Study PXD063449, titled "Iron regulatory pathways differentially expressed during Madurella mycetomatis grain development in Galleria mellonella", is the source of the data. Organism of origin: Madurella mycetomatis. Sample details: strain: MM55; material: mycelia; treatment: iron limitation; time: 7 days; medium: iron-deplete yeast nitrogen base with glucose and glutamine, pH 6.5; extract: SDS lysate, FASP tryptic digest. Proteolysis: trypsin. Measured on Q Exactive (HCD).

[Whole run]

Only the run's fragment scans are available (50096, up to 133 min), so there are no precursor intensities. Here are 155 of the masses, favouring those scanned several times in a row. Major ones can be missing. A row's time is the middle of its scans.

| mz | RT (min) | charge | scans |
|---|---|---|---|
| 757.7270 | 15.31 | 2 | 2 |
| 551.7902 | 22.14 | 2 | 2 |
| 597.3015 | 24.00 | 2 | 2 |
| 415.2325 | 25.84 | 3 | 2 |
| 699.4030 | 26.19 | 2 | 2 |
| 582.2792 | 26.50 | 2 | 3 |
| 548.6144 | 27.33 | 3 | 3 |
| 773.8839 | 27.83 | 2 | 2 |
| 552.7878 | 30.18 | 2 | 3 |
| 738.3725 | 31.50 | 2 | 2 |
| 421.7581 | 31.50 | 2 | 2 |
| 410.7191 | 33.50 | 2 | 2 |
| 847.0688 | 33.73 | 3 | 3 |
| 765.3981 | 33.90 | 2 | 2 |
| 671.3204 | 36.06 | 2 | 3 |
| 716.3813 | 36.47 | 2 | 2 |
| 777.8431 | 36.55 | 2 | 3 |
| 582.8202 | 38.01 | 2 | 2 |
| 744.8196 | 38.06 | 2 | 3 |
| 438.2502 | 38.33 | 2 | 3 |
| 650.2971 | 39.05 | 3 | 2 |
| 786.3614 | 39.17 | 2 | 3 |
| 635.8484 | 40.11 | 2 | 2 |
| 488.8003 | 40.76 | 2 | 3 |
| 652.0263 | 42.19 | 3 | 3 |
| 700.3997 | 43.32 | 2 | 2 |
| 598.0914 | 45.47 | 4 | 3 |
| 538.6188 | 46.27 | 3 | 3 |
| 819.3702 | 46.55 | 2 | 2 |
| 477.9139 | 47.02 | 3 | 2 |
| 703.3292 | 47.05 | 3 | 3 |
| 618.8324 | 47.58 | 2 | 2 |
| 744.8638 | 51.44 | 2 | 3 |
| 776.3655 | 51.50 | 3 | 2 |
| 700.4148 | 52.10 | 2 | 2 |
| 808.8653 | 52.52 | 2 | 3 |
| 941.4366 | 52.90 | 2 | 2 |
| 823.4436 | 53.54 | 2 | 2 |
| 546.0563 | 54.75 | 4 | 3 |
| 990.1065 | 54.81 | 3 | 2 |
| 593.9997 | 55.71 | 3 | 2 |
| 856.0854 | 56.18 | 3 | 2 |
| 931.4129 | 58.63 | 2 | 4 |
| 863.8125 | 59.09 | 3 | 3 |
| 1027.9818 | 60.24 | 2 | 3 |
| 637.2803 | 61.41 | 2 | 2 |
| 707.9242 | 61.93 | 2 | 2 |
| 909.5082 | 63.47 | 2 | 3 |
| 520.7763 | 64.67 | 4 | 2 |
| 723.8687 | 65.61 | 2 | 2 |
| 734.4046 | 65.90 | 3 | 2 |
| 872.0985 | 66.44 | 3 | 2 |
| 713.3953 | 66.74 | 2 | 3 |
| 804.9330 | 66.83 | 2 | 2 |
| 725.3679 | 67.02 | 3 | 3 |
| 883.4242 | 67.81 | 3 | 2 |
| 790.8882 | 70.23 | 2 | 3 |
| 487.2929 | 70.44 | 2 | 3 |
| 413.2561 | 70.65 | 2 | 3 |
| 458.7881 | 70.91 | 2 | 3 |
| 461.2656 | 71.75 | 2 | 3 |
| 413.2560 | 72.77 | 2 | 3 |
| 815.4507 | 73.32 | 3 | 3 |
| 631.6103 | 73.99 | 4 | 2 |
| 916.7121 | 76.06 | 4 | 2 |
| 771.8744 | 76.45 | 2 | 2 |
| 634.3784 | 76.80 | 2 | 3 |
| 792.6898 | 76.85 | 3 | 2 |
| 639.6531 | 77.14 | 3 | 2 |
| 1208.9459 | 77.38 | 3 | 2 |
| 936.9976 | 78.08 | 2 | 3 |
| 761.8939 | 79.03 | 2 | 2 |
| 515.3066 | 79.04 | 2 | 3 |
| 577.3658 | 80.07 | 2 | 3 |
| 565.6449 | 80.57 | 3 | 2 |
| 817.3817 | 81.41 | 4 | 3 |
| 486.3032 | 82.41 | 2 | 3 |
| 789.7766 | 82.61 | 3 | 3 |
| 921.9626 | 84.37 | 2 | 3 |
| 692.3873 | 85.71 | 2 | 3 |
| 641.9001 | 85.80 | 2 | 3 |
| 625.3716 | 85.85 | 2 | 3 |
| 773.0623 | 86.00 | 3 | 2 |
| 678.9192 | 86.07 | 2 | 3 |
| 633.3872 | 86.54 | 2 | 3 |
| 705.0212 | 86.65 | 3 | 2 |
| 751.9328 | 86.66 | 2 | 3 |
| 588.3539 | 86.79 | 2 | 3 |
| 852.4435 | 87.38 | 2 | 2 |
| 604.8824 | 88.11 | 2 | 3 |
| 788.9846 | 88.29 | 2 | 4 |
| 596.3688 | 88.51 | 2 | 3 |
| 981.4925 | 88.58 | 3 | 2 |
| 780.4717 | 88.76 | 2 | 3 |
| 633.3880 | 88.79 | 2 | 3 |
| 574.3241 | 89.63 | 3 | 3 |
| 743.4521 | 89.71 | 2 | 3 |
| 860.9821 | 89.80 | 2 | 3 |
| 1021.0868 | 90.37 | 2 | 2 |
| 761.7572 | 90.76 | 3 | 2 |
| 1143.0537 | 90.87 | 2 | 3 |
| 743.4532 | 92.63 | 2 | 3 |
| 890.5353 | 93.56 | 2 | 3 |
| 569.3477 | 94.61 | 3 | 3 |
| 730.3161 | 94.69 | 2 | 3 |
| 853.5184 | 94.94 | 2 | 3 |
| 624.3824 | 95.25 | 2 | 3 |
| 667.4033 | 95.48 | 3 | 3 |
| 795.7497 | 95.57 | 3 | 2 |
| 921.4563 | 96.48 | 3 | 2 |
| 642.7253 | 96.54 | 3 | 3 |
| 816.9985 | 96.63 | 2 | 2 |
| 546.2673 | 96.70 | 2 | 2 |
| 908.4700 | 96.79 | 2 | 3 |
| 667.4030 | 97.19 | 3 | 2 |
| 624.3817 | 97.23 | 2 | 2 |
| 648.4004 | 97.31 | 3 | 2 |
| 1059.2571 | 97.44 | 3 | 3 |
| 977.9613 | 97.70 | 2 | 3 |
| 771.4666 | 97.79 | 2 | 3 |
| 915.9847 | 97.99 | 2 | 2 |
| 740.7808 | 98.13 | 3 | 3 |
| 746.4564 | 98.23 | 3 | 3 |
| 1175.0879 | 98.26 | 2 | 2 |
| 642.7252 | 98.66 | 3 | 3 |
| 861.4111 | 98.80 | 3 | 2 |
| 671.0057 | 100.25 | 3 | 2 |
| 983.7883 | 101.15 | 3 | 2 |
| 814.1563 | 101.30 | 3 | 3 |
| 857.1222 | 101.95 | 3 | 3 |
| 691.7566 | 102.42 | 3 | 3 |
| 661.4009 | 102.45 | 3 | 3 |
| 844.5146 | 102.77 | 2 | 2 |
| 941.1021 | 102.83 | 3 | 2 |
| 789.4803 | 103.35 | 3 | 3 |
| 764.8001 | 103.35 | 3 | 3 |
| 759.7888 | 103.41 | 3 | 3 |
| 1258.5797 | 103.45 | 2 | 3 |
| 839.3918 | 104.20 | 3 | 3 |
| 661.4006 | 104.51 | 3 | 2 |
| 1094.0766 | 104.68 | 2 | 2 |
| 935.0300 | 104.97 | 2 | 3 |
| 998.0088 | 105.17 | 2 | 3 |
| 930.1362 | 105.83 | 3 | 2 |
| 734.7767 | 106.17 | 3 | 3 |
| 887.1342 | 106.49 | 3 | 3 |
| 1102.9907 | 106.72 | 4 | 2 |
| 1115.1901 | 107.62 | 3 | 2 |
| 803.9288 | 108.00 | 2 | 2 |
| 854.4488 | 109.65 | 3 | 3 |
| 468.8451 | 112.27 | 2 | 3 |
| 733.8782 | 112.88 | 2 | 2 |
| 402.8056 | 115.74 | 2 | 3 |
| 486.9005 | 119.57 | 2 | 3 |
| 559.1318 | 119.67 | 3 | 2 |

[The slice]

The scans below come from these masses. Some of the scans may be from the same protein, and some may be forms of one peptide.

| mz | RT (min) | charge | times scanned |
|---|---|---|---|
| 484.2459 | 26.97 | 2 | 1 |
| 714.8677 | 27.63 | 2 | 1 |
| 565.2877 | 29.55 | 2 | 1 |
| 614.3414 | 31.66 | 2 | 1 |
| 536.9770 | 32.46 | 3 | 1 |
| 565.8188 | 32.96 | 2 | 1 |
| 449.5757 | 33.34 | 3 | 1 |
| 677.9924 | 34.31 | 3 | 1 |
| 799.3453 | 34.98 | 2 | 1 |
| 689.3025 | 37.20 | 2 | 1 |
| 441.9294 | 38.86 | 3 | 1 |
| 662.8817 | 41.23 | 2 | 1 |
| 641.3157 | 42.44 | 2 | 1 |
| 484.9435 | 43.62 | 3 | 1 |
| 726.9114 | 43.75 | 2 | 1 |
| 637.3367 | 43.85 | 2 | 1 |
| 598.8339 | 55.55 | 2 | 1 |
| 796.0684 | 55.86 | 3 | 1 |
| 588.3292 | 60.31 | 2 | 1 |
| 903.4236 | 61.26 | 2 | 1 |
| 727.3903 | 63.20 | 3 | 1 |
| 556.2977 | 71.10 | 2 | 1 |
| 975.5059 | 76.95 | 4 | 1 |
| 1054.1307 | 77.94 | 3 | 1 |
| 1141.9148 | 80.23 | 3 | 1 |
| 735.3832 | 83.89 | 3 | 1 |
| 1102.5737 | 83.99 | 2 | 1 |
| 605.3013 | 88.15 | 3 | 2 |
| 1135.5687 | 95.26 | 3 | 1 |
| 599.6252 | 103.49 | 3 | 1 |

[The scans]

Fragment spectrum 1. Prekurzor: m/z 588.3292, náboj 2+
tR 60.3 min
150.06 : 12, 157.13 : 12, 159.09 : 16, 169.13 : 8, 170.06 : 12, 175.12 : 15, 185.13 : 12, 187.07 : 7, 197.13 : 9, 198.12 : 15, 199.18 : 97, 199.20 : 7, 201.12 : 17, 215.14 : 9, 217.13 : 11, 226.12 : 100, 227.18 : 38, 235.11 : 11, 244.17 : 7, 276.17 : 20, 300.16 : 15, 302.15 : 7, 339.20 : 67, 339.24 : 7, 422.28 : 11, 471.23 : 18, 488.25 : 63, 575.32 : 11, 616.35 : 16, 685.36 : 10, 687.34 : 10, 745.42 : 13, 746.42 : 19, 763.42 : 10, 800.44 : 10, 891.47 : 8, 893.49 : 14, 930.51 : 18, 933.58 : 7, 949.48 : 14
Labelled peaks:
mz,ion
150.06,y1+
488.25,y4+
616.35,y5+
763.42,y6+
949.48,y8+
227.18,b2+
471.23,y4-NH3+
199.18,a2+
300.16,int LAD
339.20,int PQL
Assignment: ILADFKPQLM
Posterior probability: 0.99

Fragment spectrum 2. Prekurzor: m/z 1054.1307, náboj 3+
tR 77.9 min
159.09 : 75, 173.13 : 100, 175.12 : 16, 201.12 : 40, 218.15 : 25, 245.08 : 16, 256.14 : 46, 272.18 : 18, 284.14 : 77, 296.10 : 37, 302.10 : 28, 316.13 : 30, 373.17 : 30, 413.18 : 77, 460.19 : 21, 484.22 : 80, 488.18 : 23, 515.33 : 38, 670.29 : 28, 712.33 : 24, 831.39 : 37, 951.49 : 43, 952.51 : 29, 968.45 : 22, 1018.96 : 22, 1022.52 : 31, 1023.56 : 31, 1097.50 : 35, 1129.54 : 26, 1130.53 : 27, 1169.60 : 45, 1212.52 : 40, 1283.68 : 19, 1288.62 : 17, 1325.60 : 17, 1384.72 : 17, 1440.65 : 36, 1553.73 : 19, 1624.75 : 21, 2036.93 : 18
Labelled peaks:
mz,ion
218.15,y2+
831.39,y8+
968.45,y9+
1097.50,y10+
1212.52,y11+
1325.60,y12+
1440.65,y13+
1553.73,y14+
1624.75,y15+
2036.93,y18+
1018.96,y18++
201.12,b2+
373.17,b4+
670.29,b6-H2O+
173.13,a2+
245.08,int DE
256.14,int PW-CO
284.14,int PW
302.10,int GDE
316.13,int EW
413.18,int PWE
484.22,int PWEA
488.18,int GDEW
712.33,int PWEAID
159.09,immonium W
Assignment: TVGDEWIC(+57.02)YPWEAIDIDEHNNNAAEAK
Posterior probability: 0.90

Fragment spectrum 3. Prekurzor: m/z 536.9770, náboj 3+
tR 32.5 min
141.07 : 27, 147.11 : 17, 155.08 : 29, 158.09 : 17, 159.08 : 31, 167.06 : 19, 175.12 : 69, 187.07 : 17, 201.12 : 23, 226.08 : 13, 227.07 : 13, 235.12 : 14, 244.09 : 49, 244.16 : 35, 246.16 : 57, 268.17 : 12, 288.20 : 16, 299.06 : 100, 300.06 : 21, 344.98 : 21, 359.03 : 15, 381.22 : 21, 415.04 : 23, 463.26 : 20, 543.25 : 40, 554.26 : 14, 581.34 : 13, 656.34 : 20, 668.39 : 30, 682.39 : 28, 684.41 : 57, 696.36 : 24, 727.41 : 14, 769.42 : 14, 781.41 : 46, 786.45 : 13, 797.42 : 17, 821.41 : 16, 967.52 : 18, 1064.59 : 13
Labelled peaks:
mz,ion
175.12,y1+
246.16,y2+
684.41,y6+
543.25,b5+
656.34,b6+
769.42,b7+
463.26,b8++
682.39,b12++
158.09,y1-NH3+
Assignment: REGAELLRPVLEAR
Posterior probability: 0.90

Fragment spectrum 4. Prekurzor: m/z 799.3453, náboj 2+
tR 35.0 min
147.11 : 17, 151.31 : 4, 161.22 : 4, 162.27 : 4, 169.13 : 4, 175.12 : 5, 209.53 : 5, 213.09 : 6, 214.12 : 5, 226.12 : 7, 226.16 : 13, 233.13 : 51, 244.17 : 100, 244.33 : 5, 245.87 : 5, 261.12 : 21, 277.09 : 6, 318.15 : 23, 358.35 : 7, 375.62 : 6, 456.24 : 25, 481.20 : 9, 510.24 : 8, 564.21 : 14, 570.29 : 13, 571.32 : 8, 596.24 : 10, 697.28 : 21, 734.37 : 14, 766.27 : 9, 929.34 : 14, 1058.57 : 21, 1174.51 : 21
Labelled peaks:
mz,ion
147.11,y1+
244.17,y2+
456.24,y4+
570.29,y5+
1174.51,y11+
261.12,b2+
481.20,b4+
929.34,b8+
226.16,y2-H2O+
233.13,a2+
213.09,int PD
214.12,int VN
318.15,int PYG
564.21,int PYGMD
Assignment: YPYGMDSDVNPDPK
Posterior probability: 0.99

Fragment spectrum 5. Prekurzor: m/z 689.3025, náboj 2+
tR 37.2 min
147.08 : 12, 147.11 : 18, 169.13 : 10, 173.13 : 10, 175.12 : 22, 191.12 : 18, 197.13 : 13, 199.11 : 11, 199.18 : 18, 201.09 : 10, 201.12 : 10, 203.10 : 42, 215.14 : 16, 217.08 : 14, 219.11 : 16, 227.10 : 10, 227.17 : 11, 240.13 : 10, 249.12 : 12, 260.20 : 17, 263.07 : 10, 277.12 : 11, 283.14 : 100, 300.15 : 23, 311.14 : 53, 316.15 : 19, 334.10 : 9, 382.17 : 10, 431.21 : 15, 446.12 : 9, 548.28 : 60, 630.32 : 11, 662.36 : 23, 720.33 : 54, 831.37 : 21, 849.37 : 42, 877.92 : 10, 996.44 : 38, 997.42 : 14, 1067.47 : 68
Labelled peaks:
mz,ion
175.12,y1+
548.28,y5+
720.33,y7+
849.37,y8+
996.44,y9+
1067.47,y10+
311.14,b2+
382.17,b3+
831.37,y8-H2O+
283.14,a2+
191.12,int FA-CO
219.11,int FA
249.12,int FE-CO
277.12,int FE
Assignment: YFAFEGDNSATR
Posterior probability: 0.90

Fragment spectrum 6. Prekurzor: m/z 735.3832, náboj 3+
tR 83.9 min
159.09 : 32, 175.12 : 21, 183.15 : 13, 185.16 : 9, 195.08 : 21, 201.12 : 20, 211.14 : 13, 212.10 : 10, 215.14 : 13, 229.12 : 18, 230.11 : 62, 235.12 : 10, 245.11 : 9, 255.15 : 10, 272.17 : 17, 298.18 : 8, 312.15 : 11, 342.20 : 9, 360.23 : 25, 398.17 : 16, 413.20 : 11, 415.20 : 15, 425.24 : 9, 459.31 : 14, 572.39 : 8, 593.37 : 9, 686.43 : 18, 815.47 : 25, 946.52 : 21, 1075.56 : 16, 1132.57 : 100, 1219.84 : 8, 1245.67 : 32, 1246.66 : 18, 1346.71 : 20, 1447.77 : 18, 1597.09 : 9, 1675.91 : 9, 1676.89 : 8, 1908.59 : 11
Labelled peaks:
mz,ion
175.12,y1+
360.23,y3+
459.31,y4+
572.39,y5+
686.43,y6+
815.47,y7+
946.52,y8+
1075.56,y9+
1132.57,y10+
1245.67,y11+
1346.71,y12+
1447.77,y13+
230.11,b2+
212.10,b2-H2O+
201.12,int LD-CO
215.14,int LT
229.12,int LD
342.20,int LDL
415.20,int WLD
159.09,immonium W
Assignment: TQWLDLTTLGEMENLVGKR
Posterior probability: 0.99

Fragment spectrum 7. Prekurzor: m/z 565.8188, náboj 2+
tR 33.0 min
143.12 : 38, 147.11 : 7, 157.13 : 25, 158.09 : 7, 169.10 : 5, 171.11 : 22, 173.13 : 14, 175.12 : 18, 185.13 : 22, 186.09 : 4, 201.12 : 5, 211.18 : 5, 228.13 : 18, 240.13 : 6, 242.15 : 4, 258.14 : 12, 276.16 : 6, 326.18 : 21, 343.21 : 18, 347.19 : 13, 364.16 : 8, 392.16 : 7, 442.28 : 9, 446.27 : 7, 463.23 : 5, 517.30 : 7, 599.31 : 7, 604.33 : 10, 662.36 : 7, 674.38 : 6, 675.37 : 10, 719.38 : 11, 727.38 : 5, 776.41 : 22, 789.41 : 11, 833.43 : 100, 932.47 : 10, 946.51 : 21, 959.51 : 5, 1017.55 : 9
Labelled peaks:
mz,ion
175.12,y1+
343.21,y3+
442.28,y4+
662.36,y6+
719.38,y7+
776.41,y8+
833.43,y9+
946.51,y10+
1017.55,y11+
185.13,b2+
158.09,y1-NH3+
326.18,y3-NH3+
157.13,a2+
143.12,int IG-CO
169.10,int PA
171.11,int IG
228.13,int IGG
242.15,int AIG
Assignment: IAIGGGGYVPAR
Posterior probability: 0.99

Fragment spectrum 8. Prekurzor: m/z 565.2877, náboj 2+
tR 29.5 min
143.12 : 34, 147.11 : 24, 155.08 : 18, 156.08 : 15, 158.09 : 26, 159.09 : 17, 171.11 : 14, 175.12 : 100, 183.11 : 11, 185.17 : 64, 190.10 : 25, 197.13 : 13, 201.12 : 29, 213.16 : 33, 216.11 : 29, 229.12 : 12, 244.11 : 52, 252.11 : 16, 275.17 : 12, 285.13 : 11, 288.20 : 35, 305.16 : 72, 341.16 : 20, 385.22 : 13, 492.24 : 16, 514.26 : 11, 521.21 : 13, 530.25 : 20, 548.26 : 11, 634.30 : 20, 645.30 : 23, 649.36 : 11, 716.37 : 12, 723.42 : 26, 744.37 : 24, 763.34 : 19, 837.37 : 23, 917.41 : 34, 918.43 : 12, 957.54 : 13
Labelled peaks:
mz,ion
175.12,y1+
521.21,y4+
634.30,y5+
763.34,y6+
917.41,y8+
213.16,b2+
158.09,y1-NH3+
185.17,a2+
Assignment: LVGPELC(+57.02)EGR
Posterior probability: 0.99

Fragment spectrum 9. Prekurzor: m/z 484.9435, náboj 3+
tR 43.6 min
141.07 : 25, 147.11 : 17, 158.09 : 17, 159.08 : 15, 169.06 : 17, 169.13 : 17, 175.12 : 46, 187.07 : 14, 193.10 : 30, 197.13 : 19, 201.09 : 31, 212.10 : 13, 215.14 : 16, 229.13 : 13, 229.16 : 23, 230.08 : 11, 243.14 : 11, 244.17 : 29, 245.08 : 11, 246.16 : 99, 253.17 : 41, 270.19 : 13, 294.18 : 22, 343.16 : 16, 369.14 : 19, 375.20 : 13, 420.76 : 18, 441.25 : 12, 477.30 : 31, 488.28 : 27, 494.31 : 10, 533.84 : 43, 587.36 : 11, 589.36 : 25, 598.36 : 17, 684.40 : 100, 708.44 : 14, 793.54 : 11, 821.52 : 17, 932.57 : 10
Against scan 3, the neutral mass is about 156.10 Da lighter. Recurring here: scan 3's y1+, y2+ and y6+.
Labelled peaks:
mz,ion
175.12,y1+
246.16,y2+
375.20,y3+
488.28,y4+
587.36,y5+
294.18,y5++
684.40,y6+
420.76,y7++
477.30,y8++
533.84,y9++
598.36,y10++
187.07,b2+
158.09,y1-NH3+
229.13,y2-NH3+
589.36,y10-H2O++
169.06,b2-H2O+
369.14,b4-H2O+
159.08,a2+
169.13,int PV-CO
197.13,int PV
201.09,int AE
215.14,int EL-CO
243.14,int EL
270.19,int LR
Assignment: EGAELLRPVLEAR
Posterior probability: 0.99

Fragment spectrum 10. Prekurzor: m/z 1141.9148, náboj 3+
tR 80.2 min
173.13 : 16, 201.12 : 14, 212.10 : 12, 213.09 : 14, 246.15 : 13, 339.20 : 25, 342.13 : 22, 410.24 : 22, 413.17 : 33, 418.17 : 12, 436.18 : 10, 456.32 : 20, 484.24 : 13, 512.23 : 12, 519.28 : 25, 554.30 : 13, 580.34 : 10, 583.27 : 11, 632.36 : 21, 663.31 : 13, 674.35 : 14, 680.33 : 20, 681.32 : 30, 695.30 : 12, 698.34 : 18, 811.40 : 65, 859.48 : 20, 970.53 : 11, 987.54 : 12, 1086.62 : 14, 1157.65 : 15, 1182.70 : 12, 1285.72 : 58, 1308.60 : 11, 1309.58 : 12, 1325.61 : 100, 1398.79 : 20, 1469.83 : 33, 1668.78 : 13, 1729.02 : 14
Labelled peaks:
mz,ion
246.15,y2+
674.35,y6+
811.40,y7+
1325.61,y12+
663.31,y12++
1668.78,y15+
698.34,b7+
680.33,b7-H2O+
681.32,b7-NH3+
339.20,int PIQ
410.24,int PIQA
Assignment: QPGSTNIPIQAIGLSLYETLPNSTDHAVEEAR as its M+2 isotope
Posterior probability: 0.60
Other candidates: another sequence or form (0.40)

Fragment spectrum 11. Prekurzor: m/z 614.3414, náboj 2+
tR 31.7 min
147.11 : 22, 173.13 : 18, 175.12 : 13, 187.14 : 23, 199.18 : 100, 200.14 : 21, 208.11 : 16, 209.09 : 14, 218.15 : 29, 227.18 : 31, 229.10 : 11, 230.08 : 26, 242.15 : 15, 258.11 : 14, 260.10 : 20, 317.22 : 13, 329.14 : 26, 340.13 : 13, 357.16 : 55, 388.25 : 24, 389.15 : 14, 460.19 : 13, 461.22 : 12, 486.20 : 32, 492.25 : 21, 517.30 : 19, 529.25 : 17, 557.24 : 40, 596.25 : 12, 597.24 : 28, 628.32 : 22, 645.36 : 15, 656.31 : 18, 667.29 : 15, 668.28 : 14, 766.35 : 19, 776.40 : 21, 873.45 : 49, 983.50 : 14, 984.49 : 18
Labelled peaks:
mz,ion
147.11,y1+
218.15,y2+
317.22,y3+
388.25,y4+
517.30,y5+
645.36,y6+
776.40,y7+
873.45,y8+
227.18,b2+
200.14,y2-H2O+
983.50,y9-H2O+
492.25,y9-H2O++
199.18,a2+
229.10,int PM
242.15,int IQ
258.11,int QE
260.10,int MQ
329.14,int QEA
357.16,int QPM
389.15,int MQE
460.19,int MQEA
486.20,int PMQE
557.24,int PMQEA
656.31,int PMQEAV
Assignment: LIQPMQEAVAK
Posterior probability: 0.99

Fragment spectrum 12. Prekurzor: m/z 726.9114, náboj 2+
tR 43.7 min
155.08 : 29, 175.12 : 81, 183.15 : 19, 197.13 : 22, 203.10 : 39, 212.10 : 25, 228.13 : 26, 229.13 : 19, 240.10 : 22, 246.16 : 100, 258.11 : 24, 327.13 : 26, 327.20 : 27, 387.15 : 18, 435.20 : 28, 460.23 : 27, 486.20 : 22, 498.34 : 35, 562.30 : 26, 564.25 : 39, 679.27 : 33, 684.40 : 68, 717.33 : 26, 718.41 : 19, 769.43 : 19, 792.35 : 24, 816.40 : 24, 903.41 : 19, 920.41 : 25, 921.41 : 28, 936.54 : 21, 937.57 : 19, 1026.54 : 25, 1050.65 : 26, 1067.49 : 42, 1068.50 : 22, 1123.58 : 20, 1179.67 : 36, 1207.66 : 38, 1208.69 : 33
The same neutral mass as scan 9, at another charge and at about the same time. The peaks in common include that scan's y1+, y2+ and y6+.
Labelled peaks:
mz,ion
175.12,y1+
246.16,y2+
684.40,y6+
258.11,b3+
387.15,b4+
1207.66,b11+
240.10,b3-H2O+
1179.67,a11+
Assignment: EGAELLRPVLEAR
Posterior probability: 0.90
Likely co-fragmented peptide: GPNDFQLDEMER, charge 2, m/z 725.82; its peaks: b2+ 155.08, y3+ 435.20, y4+ 564.25, y5+ 679.27, y6+ 792.35, y7+ 920.41, y8+ 1067.49

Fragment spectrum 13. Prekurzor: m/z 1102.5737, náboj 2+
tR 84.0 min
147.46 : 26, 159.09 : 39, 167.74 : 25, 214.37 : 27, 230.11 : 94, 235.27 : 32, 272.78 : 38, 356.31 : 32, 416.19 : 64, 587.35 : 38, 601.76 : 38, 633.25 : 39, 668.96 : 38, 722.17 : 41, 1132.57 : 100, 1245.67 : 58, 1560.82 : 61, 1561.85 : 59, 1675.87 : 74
Same neutral mass as scan 6, in a different charge state and at about the same time. The peaks in common include scan 6's b2+, y10+ and y11+.
Labelled peaks:
mz,ion
1132.57,y10+
1245.67,y11+
1560.82,y14+
1675.87,y15+
230.11,b2+
416.19,b3+
159.09,immonium W
Assignment: TQWLDLTTLGEMENLVGKR
Posterior probability: 0.90

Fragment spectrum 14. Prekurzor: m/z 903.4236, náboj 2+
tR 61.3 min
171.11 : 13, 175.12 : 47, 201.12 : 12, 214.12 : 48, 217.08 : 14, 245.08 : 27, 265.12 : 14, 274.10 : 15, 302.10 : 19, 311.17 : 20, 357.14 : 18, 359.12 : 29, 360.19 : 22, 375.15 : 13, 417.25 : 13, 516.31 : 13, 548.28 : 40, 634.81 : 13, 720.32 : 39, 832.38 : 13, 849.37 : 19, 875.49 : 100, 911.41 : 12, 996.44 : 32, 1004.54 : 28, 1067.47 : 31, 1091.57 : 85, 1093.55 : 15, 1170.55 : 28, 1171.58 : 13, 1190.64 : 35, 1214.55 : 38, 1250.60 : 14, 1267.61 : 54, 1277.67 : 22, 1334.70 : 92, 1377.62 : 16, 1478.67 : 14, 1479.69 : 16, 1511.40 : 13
Labelled peaks:
mz,ion
175.12,y1+
548.28,y5+
720.32,y7+
849.37,y8+
996.44,y9+
1067.47,y10+
1214.55,y11+
1377.62,y12+
1478.67,y13+
214.12,b2+
302.10,int EGD
Assignment: VNITYFAFEGDNSATR as its M+1 isotope
Posterior probability: 0.80
Other candidates: VN(+0.98)ITYFAFEGDNSATR (0.05)

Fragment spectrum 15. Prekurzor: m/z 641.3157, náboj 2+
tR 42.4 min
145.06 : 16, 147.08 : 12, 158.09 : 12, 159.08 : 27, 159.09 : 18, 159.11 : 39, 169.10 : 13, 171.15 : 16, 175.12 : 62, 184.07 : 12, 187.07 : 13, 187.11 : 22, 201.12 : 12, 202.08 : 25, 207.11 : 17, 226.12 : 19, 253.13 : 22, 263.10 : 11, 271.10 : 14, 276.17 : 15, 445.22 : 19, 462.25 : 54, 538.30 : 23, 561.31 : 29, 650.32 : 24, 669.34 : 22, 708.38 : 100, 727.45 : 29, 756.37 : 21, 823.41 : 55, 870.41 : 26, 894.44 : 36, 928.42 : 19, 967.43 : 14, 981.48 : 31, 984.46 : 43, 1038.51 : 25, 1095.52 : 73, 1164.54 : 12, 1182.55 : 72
Labelled peaks:
mz,ion
175.12,y1+
276.17,y2+
462.25,y3+
561.31,y4+
708.38,y5+
823.41,y6+
894.44,y7+
981.48,y8+
1095.52,y10+
1182.55,y11+
187.11,b2+
158.09,y1-NH3+
445.22,y3-NH3+
1164.54,y11-H2O+
169.10,b2-H2O+
226.12,b3-H2O+
159.11,a2+
145.06,int SG
159.08,int SA
184.07,int SGG-H2O
187.07,int AD
202.08,int SGG
263.10,int DF
159.09,immonium W
Assignment: VSGGSADFVWTR
Posterior probability: 0.99

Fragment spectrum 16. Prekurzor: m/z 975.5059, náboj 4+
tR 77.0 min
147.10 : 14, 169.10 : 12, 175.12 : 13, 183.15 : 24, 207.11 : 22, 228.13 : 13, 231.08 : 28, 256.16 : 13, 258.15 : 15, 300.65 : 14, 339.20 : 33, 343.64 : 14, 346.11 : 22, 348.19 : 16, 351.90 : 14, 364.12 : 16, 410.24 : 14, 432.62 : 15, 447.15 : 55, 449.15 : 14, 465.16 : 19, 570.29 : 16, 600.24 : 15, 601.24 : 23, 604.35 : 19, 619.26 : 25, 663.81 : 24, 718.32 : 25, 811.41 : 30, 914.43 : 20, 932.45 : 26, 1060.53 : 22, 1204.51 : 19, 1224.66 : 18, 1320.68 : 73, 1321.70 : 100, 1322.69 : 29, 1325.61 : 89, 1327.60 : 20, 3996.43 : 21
Labelled peaks:
mz,ion
175.12,y1+
811.41,y7+
1325.61,y12+
348.19,b3+
604.35,b5+
1060.53,b10+
207.11,a2+
258.15,int GLS
339.20,int PIQ
410.24,int PIQA
570.29,int PGSTNI
Assignment: SFLKQPGSTNIPIQAIGLSLYETLPNSTDHAVEEAR as its M+2 isotope
Posterior probability: 0.55
Other candidates: another sequence or form (0.45)

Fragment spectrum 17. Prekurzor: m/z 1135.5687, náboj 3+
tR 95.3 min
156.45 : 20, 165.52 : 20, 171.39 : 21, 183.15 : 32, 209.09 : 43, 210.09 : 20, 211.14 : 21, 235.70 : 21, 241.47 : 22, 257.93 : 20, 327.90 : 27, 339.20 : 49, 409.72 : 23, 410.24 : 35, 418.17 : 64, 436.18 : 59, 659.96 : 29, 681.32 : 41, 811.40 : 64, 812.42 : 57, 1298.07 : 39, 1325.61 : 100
Labelled peaks:
mz,ion
811.40,y7+
1325.61,y12+
209.09,b2+
681.32,b7+
436.18,b5-H2O+
339.20,int PIQ
410.24,int PIQA
Assignment: (-17.03)-QPGSTNIPIQAIGLSLYETLPNSTDHAVEEAR
Posterior probability: 0.60
Other candidates: another sequence or form (0.40)

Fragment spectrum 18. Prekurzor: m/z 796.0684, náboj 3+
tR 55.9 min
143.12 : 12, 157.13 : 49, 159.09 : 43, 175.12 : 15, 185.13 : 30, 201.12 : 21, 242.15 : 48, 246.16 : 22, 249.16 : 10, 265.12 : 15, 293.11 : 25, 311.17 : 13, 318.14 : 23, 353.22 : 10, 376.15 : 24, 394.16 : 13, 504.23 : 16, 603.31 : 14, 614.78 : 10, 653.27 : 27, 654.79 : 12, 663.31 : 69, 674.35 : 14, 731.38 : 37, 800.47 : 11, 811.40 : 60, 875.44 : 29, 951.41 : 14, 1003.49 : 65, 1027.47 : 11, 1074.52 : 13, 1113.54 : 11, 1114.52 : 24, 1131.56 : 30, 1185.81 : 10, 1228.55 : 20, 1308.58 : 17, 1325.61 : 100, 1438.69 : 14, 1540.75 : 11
Labelled peaks:
mz,ion
175.12,y1+
246.16,y2+
504.23,y4+
603.31,y5+
674.35,y6+
811.40,y7+
1027.47,y9+
1114.52,y10+
1228.55,y11+
614.78,y11++
1325.61,y12+
663.31,y12++
1438.69,y13+
185.13,b2+
242.15,b3+
1308.58,y12-NH3+
654.79,y12-NH3++
157.13,a2+
201.12,int LS
265.12,int YE-CO
293.11,int YE
376.15,int YET-H2O
394.16,int YET
Assignment: AIGLSLYETLPNSTDHAVEEAR
Posterior probability: 0.99

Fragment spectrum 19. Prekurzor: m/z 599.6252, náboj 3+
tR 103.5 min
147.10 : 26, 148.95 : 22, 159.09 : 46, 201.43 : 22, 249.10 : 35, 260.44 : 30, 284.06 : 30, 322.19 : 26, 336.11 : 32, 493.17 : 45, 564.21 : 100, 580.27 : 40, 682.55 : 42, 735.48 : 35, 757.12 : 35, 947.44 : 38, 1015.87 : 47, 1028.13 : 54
Labelled peaks:
mz,ion
322.19,y2+
580.27,y4+
249.10,b2+
493.17,b4+
564.21,b5+
159.09,immonium W
Assignment: (-17.03)-QHEDAIQWLLEEFR
Posterior probability: 0.90

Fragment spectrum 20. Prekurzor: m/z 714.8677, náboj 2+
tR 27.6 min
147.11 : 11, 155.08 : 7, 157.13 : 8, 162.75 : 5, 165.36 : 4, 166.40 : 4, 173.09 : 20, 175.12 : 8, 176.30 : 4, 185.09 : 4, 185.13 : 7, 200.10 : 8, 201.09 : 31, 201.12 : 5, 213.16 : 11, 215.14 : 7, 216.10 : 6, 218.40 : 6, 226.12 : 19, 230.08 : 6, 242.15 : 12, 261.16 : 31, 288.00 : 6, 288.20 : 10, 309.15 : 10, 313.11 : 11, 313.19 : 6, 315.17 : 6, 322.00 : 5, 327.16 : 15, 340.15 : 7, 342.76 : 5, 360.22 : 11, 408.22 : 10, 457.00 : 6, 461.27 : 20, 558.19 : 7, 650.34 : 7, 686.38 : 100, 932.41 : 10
Labelled peaks:
mz,ion
147.11,y1+
261.16,y3+
360.22,y4+
461.27,y5+
686.38,y7+
201.09,b2+
173.09,a2+
201.12,int TV
216.10,int NT
226.12,int PQ
230.08,int DN
309.15,int PQT-H2O
315.17,int NTV
327.16,int PQT
Assignment: AELDNTVPQTVGGK
Posterior probability: 0.90

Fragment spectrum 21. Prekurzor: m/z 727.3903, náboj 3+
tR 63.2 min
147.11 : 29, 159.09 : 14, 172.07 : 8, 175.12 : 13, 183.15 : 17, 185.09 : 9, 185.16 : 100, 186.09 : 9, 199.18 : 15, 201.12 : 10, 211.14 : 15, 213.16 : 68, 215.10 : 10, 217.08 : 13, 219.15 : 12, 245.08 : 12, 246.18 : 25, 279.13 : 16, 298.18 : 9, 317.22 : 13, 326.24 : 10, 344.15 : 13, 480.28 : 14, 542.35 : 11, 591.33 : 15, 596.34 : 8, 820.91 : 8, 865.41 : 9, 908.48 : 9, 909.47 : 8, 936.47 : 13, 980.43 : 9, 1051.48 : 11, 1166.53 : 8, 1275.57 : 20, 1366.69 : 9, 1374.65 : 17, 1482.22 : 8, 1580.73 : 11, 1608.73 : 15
Labelled peaks:
mz,ion
147.11,y1+
246.18,y2+
317.22,y3+
480.28,y4+
591.33,y10++
213.16,b2+
326.24,b3+
185.16,a2+
215.10,int VD
217.08,int DT
245.08,int DE
344.15,int VDE
Assignment: VLIVDEVDDTRTTLEYAVK as its M+1 isotope
Posterior probability: 0.90

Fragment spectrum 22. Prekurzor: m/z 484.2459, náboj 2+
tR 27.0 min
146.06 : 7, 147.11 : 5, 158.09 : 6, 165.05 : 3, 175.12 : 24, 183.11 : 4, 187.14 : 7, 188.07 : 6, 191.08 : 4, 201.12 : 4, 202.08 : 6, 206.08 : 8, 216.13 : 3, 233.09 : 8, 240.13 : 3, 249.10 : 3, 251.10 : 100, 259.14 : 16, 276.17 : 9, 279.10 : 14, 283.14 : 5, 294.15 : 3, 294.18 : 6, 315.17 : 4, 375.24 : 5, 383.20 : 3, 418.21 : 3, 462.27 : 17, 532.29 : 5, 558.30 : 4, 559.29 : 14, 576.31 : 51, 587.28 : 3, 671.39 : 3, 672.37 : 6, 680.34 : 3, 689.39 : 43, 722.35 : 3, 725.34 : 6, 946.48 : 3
Labelled peaks:
mz,ion
175.12,y1+
276.17,y2+
375.24,y3+
462.27,y4+
576.31,y5+
689.39,y6+
279.10,b2+
158.09,y1-NH3+
259.14,y2-NH3+
558.30,y5-H2O+
559.29,y5-NH3+
671.39,y6-H2O+
672.37,y6-NH3+
251.10,a2+
183.11,int VT-H2O
201.12,int VT
202.08,int NS
315.17,int INS
Assignment: DYINSVTR
Posterior probability: 0.99

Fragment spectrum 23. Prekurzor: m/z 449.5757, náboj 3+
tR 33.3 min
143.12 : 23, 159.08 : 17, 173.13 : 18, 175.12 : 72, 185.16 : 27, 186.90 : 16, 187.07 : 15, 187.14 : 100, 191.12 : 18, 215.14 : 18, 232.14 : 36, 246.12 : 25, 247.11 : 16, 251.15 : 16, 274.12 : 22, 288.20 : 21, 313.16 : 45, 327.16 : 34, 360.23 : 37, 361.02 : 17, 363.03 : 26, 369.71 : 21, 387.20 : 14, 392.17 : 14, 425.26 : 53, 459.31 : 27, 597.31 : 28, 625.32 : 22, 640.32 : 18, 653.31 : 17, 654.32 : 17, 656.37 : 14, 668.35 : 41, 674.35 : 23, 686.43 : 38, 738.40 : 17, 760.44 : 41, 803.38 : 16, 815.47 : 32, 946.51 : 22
Against scan 6, this peptide measures about 857.42 Da lighter. Shared peaks include scan 6's y1+, y3+, y4+, y6+, y7+ and y8+.
Labelled peaks:
mz,ion
175.12,y1+
360.23,y3+
459.31,y4+
686.43,y6+
815.47,y7+
946.51,y8+
215.14,b2+
187.14,a2+
Assignment: TLGEMENLVGKR
Posterior probability: 0.99

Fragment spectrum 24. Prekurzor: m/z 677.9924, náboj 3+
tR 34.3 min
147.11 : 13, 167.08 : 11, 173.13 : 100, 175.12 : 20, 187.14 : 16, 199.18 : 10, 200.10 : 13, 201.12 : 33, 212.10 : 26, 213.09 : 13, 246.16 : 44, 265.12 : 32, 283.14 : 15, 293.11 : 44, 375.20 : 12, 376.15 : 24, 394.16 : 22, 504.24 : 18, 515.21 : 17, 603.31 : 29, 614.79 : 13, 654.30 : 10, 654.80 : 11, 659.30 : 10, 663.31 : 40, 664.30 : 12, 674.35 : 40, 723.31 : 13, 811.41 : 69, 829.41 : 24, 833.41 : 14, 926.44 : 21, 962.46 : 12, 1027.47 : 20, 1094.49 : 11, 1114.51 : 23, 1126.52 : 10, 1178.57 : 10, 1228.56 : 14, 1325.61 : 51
Relative to scan 18, this peptide measures about 354.23 Da lighter. The peaks in common include that scan's y6+, y7+, y9+, y10+, y11+, y11++, y12+ and y12++.
Labelled peaks:
mz,ion
175.12,y1+
246.16,y2+
375.20,y3+
504.24,y4+
603.31,y5+
674.35,y6+
811.41,y7+
926.44,y8+
1027.47,y9+
1114.51,y10+
1228.56,y11+
614.79,y11++
1325.61,y12+
663.31,y12++
201.12,b2+
654.30,y12-H2O++
654.80,y12-NH3++
173.13,a2+
212.10,int PN
265.12,int YE-CO
293.11,int YE
376.15,int YET-H2O
394.16,int YET
515.21,int PNSTD
Assignment: SLYETLPNSTDHAVEEAR
Posterior probability: 0.99

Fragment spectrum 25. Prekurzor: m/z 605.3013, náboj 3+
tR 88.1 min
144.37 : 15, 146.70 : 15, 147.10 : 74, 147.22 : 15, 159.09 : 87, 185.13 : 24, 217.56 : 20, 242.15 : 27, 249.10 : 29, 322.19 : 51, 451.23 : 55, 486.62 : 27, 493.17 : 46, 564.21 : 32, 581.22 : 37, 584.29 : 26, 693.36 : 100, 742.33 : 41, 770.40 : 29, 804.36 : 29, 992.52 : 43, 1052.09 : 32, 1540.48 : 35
Labelled peaks:
mz,ion
322.19,y2+
451.23,y3+
693.36,y5+
992.52,y7+
581.22,b5+
249.10,b2-NH3+
493.17,b4-NH3+
564.21,b5-NH3+
804.36,b7-H2O+
185.13,int AI
242.15,int IQ
159.09,immonium W
Assignment: QHEDAIQWLLEEFR
Posterior probability: 0.90

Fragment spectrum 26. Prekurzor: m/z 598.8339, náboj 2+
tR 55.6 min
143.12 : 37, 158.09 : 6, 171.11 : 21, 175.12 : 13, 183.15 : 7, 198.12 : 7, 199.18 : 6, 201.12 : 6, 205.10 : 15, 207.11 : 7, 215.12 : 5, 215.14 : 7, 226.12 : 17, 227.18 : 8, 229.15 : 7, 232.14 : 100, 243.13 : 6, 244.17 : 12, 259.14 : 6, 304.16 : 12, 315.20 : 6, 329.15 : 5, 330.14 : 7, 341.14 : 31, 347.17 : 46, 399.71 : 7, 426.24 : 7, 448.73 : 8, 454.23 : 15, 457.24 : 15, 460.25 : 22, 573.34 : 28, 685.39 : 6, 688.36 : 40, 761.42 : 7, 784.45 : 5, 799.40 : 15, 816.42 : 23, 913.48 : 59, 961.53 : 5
Labelled peaks:
mz,ion
175.12,y1+
232.14,y2+
347.17,y3+
460.25,y4+
573.34,y5+
688.36,y6+
816.42,y7+
913.48,y8+
457.24,y8++
171.11,b2+
158.09,y1-NH3+
215.12,y2-NH3+
329.15,y3-H2O+
330.14,y3-NH3+
799.40,y7-NH3+
399.71,y7-H2O++
448.73,y8-NH3++
143.12,a2+
198.12,int PQ-CO
199.18,int IL-CO
226.12,int PQ
227.18,int IL
341.14,int PQD
454.23,int LPQD
Assignment: GILPQDIIN(+0.98)GR
Posterior probability: 0.99

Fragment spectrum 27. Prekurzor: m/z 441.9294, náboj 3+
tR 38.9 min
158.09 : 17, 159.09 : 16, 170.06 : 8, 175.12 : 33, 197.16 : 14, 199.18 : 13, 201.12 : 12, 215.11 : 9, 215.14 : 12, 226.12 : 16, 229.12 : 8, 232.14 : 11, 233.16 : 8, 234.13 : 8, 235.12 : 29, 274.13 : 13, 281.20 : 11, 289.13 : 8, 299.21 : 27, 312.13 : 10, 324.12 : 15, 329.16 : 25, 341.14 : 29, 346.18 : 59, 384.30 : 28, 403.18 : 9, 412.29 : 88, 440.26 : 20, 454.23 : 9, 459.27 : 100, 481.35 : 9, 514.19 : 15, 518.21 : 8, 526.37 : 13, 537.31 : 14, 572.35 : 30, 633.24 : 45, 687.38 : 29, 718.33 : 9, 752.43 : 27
Labelled peaks:
mz,ion
175.12,y1+
232.14,y2+
346.18,y3+
459.27,y4+
572.35,y5+
687.38,y6+
299.21,b3+
412.29,b4+
752.43,b7+
158.09,y1-NH3+
215.11,y2-NH3+
329.16,y3-NH3+
281.20,b3-H2O+
384.30,a4+
201.12,int DI-CO
226.12,int PQ
229.12,int DI
341.14,int PQD
454.23,int LPQD
Assignment: KGILPQDIINGR
Posterior probability: 0.99

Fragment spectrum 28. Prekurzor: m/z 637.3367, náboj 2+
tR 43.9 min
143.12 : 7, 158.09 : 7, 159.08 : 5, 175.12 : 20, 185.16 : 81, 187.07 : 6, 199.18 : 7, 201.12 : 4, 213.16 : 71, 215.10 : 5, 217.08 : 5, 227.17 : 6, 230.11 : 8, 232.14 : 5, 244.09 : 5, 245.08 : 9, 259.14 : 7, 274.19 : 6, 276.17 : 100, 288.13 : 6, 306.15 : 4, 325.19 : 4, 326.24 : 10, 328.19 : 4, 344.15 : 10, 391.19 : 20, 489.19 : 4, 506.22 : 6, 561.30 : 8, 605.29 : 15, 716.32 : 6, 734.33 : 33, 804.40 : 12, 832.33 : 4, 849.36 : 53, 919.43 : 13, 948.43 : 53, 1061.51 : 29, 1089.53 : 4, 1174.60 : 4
Labelled peaks:
mz,ion
175.12,y1+
276.17,y2+
391.19,y3+
506.22,y4+
605.29,y5+
734.33,y6+
849.36,y7+
948.43,y8+
1061.51,y9+
1174.60,y10+
213.16,b2+
326.24,b3+
158.09,y1-NH3+
259.14,y2-NH3+
489.19,y4-NH3+
716.32,y6-H2O+
832.33,y7-NH3+
185.16,a2+
199.18,int LI-CO
215.10,int VD
217.08,int DT
227.17,int LI
245.08,int DE
328.19,int IVD
344.15,int VDE
Assignment: VLIVDEVDDTR
Posterior probability: 0.99
Likely co-fragmented peptide: GEGIDGWASEVR, charge 2, m/z 638.30; its peaks: b2+ 187.07, b3+ 244.09, y2+ 274.19, y5+ 561.30, y7+ 804.40, y8+ 919.43, y10+ 1089.53

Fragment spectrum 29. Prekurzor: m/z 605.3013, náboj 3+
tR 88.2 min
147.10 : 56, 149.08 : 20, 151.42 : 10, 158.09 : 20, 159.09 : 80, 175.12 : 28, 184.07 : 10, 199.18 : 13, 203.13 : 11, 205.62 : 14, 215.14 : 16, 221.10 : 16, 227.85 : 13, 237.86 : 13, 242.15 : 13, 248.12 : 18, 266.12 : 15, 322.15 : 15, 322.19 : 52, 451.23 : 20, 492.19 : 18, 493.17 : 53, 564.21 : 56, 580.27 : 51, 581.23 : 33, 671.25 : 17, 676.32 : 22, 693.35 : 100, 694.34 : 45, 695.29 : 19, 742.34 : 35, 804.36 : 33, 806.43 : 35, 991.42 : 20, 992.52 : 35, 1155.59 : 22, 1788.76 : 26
Same precursor as scan 25 and at about the same time. Shared peaks include scan 25's b5+, y2+, y3+, y5+ and y7+.
Labelled peaks:
mz,ion
175.12,y1+
322.19,y2+
451.23,y3+
580.27,y4+
693.35,y5+
806.43,y6+
992.52,y7+
266.12,b2+
581.23,b5+
158.09,y1-NH3+
248.12,b2-H2O+
492.19,b4-H2O+
493.17,b4-NH3+
564.21,b5-NH3+
676.32,b6-H2O+
804.36,b7-H2O+
991.42,b8-NH3+
242.15,int IQ
159.09,immonium W
Assignment: QHEDAIQWLLEEFR
Posterior probability: 0.99

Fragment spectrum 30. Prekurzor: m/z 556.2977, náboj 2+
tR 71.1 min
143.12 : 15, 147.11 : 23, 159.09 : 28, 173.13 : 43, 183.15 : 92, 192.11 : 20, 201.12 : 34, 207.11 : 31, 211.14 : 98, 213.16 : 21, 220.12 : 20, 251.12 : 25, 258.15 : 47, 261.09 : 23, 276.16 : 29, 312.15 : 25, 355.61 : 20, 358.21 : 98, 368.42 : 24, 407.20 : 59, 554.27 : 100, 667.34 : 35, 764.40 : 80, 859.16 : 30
Labelled peaks:
mz,ion
147.11,y1+
276.16,y2+
407.20,y3+
554.27,y4+
667.34,y5+
764.40,y6+
201.12,b2+
258.15,y2-H2O+
173.13,a2+
183.15,int PL-CO
211.14,int PL
261.09,int ME
358.21,int FPL
Assignment: LSFPLFMEK
Posterior probability: 0.99

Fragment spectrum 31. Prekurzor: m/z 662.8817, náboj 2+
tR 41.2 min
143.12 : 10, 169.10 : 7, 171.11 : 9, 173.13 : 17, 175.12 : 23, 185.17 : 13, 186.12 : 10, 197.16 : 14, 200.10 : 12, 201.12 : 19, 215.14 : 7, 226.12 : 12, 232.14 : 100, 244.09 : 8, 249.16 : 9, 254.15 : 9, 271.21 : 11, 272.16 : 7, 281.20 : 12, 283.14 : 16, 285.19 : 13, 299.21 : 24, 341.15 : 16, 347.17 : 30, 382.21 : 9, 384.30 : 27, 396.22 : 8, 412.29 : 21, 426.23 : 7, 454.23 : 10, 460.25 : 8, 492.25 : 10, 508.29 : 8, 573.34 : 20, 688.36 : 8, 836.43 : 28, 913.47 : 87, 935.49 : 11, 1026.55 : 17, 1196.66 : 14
Against scan 27, the neutral mass is about 0.98 Da heavier. The peaks in common include that scan's b3+, b4+, y1+ and y2+. Shifted by that mass: scan 27's y3+ to 347.17, y4+ to 460.25, y5+ to 573.34, y6+ to 688.36.
Labelled peaks:
mz,ion
175.12,y1+
232.14,y2+
347.17,y3+
460.25,y4+
573.34,y5+
688.36,y6+
913.47,y8+
1196.66,y11+
186.12,b2+
299.21,b3+
412.29,b4+
169.10,b2-NH3+
281.20,b3-H2O+
271.21,a3+
384.30,a4+
143.12,int GI-CO
171.11,int GI
226.12,int PQ
244.09,int QD
341.15,int PQD
454.23,int LPQD
Assignment: KGILPQDIIN(+0.98)GR
Posterior probability: 0.99

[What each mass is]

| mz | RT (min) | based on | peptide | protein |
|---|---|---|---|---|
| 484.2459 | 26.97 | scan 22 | DYINSVTR | Ent-kaurene oxidase (A0A175VNS5) |
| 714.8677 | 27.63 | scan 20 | AELDNTVPQTVGGK | Ent-kaurene oxidase (A0A175VNS5) |
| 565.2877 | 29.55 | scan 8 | LVGPELC(+57.02)EGR | Ent-kaurene oxidase (A0A175VNS5) |
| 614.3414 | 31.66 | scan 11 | LIQPMQEAVAK | Ent-kaurene oxidase (A0A175VNS5) |
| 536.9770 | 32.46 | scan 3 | REGAELLRPVLEAR | Ent-kaurene oxidase (A0A175VNS5) |
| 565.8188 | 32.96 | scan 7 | IAIGGGGYVPAR | Xanthine phosphoribosyltransferase 1 (A0A175VQH6) |
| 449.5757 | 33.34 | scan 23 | TLGEMENLVGKR | Xanthine phosphoribosyltransferase 1 (A0A175VQH6) |
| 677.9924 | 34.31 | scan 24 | SLYETLPNSTDHAVEEAR | Xanthine phosphoribosyltransferase 1 (A0A175VQH6) |
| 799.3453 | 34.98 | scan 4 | YPYGMDSDVNPDPK | Ent-kaurene oxidase (A0A175VNS5) |
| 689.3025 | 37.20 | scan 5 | YFAFEGDNSATR | Ent-kaurene oxidase (A0A175VNS5) |
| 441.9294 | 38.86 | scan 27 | KGILPQDIINGR | Xanthine phosphoribosyltransferase 1 (A0A175VQH6) |
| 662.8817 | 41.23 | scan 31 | KGILPQDIIN(+0.98)GR | Xanthine phosphoribosyltransferase 1 (A0A175VQH6) |
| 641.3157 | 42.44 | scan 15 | VSGGSADFVWTR | Ent-kaurene oxidase (A0A175VNS5) |
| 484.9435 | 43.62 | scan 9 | EGAELLRPVLEAR | Ent-kaurene oxidase (A0A175VNS5) |
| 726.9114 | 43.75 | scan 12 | EGAELLRPVLEAR | Ent-kaurene oxidase (A0A175VNS5) |
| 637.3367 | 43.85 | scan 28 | VLIVDEVDDTR | Xanthine phosphoribosyltransferase 1 (A0A175VQH6) |
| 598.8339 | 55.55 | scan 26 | GILPQDIIN(+0.98)GR | Xanthine phosphoribosyltransferase 1 (A0A175VQH6) |
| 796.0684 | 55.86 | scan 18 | AIGLSLYETLPNSTDHAVEEAR | Xanthine phosphoribosyltransferase 1 (A0A175VQH6) |
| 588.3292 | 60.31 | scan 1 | ILADFKPQLM | Xanthine phosphoribosyltransferase 1 (A0A175VQH6) |
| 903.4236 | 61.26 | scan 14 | VNITYFAFEGDNSATR as its M+1 isotope (uncertain) | Ent-kaurene oxidase (A0A175VNS5) |
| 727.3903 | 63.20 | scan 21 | VLIVDEVDDTRTTLEYAVK as its M+1 isotope | Xanthine phosphoribosyltransferase 1 (A0A175VQH6) |
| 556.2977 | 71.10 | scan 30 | LSFPLFMEK | Ent-kaurene oxidase (A0A175VNS5) |
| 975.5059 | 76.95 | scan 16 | SFLKQPGSTNIPIQAIGLSLYETLPNSTDHAVEEAR as its M+2 isotope (uncertain) | Xanthine phosphoribosyltransferase 1 (A0A175VQH6), if the peptide is right |
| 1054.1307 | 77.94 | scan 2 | TVGDEWIC(+57.02)YPWEAIDIDEHNNNAAEAK | Xanthine phosphoribosyltransferase 1 (A0A175VQH6) |
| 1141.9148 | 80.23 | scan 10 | QPGSTNIPIQAIGLSLYETLPNSTDHAVEEAR as its M+2 isotope (uncertain) | Xanthine phosphoribosyltransferase 1 (A0A175VQH6), if the peptide is right |
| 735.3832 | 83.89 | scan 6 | TQWLDLTTLGEMENLVGKR | Xanthine phosphoribosyltransferase 1 (A0A175VQH6) |
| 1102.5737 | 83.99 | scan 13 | TQWLDLTTLGEMENLVGKR | Xanthine phosphoribosyltransferase 1 (A0A175VQH6) |
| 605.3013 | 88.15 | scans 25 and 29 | QHEDAIQWLLEEFR | Ent-kaurene oxidase (A0A175VNS5) |
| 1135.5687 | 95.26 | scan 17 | (-17.03)-QPGSTNIPIQAIGLSLYETLPNSTDHAVEEAR (uncertain) | Xanthine phosphoribosyltransferase 1 (A0A175VQH6), if the peptide is right |
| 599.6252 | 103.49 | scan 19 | (-17.03)-QHEDAIQWLLEEFR | Ent-kaurene oxidase (A0A175VNS5) |

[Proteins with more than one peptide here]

- Scans 1, 2, 6, 7, 13, 18, 21, 23, 24, 26, 27, 28 and 31: 11 peptides of Xanthine phosphoribosyltransferase 1 (MMYC01_209652, A0A175VQH6). These scans cover residues 23-44, 62-83, 89-126, 160-171 and 177-203 of its 208 residues. Scans 10, 16 and 17 may belong here too.
- Scans 3, 4, 5, 8, 9, 11, 12, 14, 15, 19, 20, 22, 25, 29 and 30: 12 peptides of Ent-kaurene oxidase (MMYC01_210433, A0A175VNS5). These scans cover residues 30-45, 119-127, 152-162, 195-204, 211-218, 250-263, 265-278, 284-297, 351-362 and 416-429 of its 525 residues.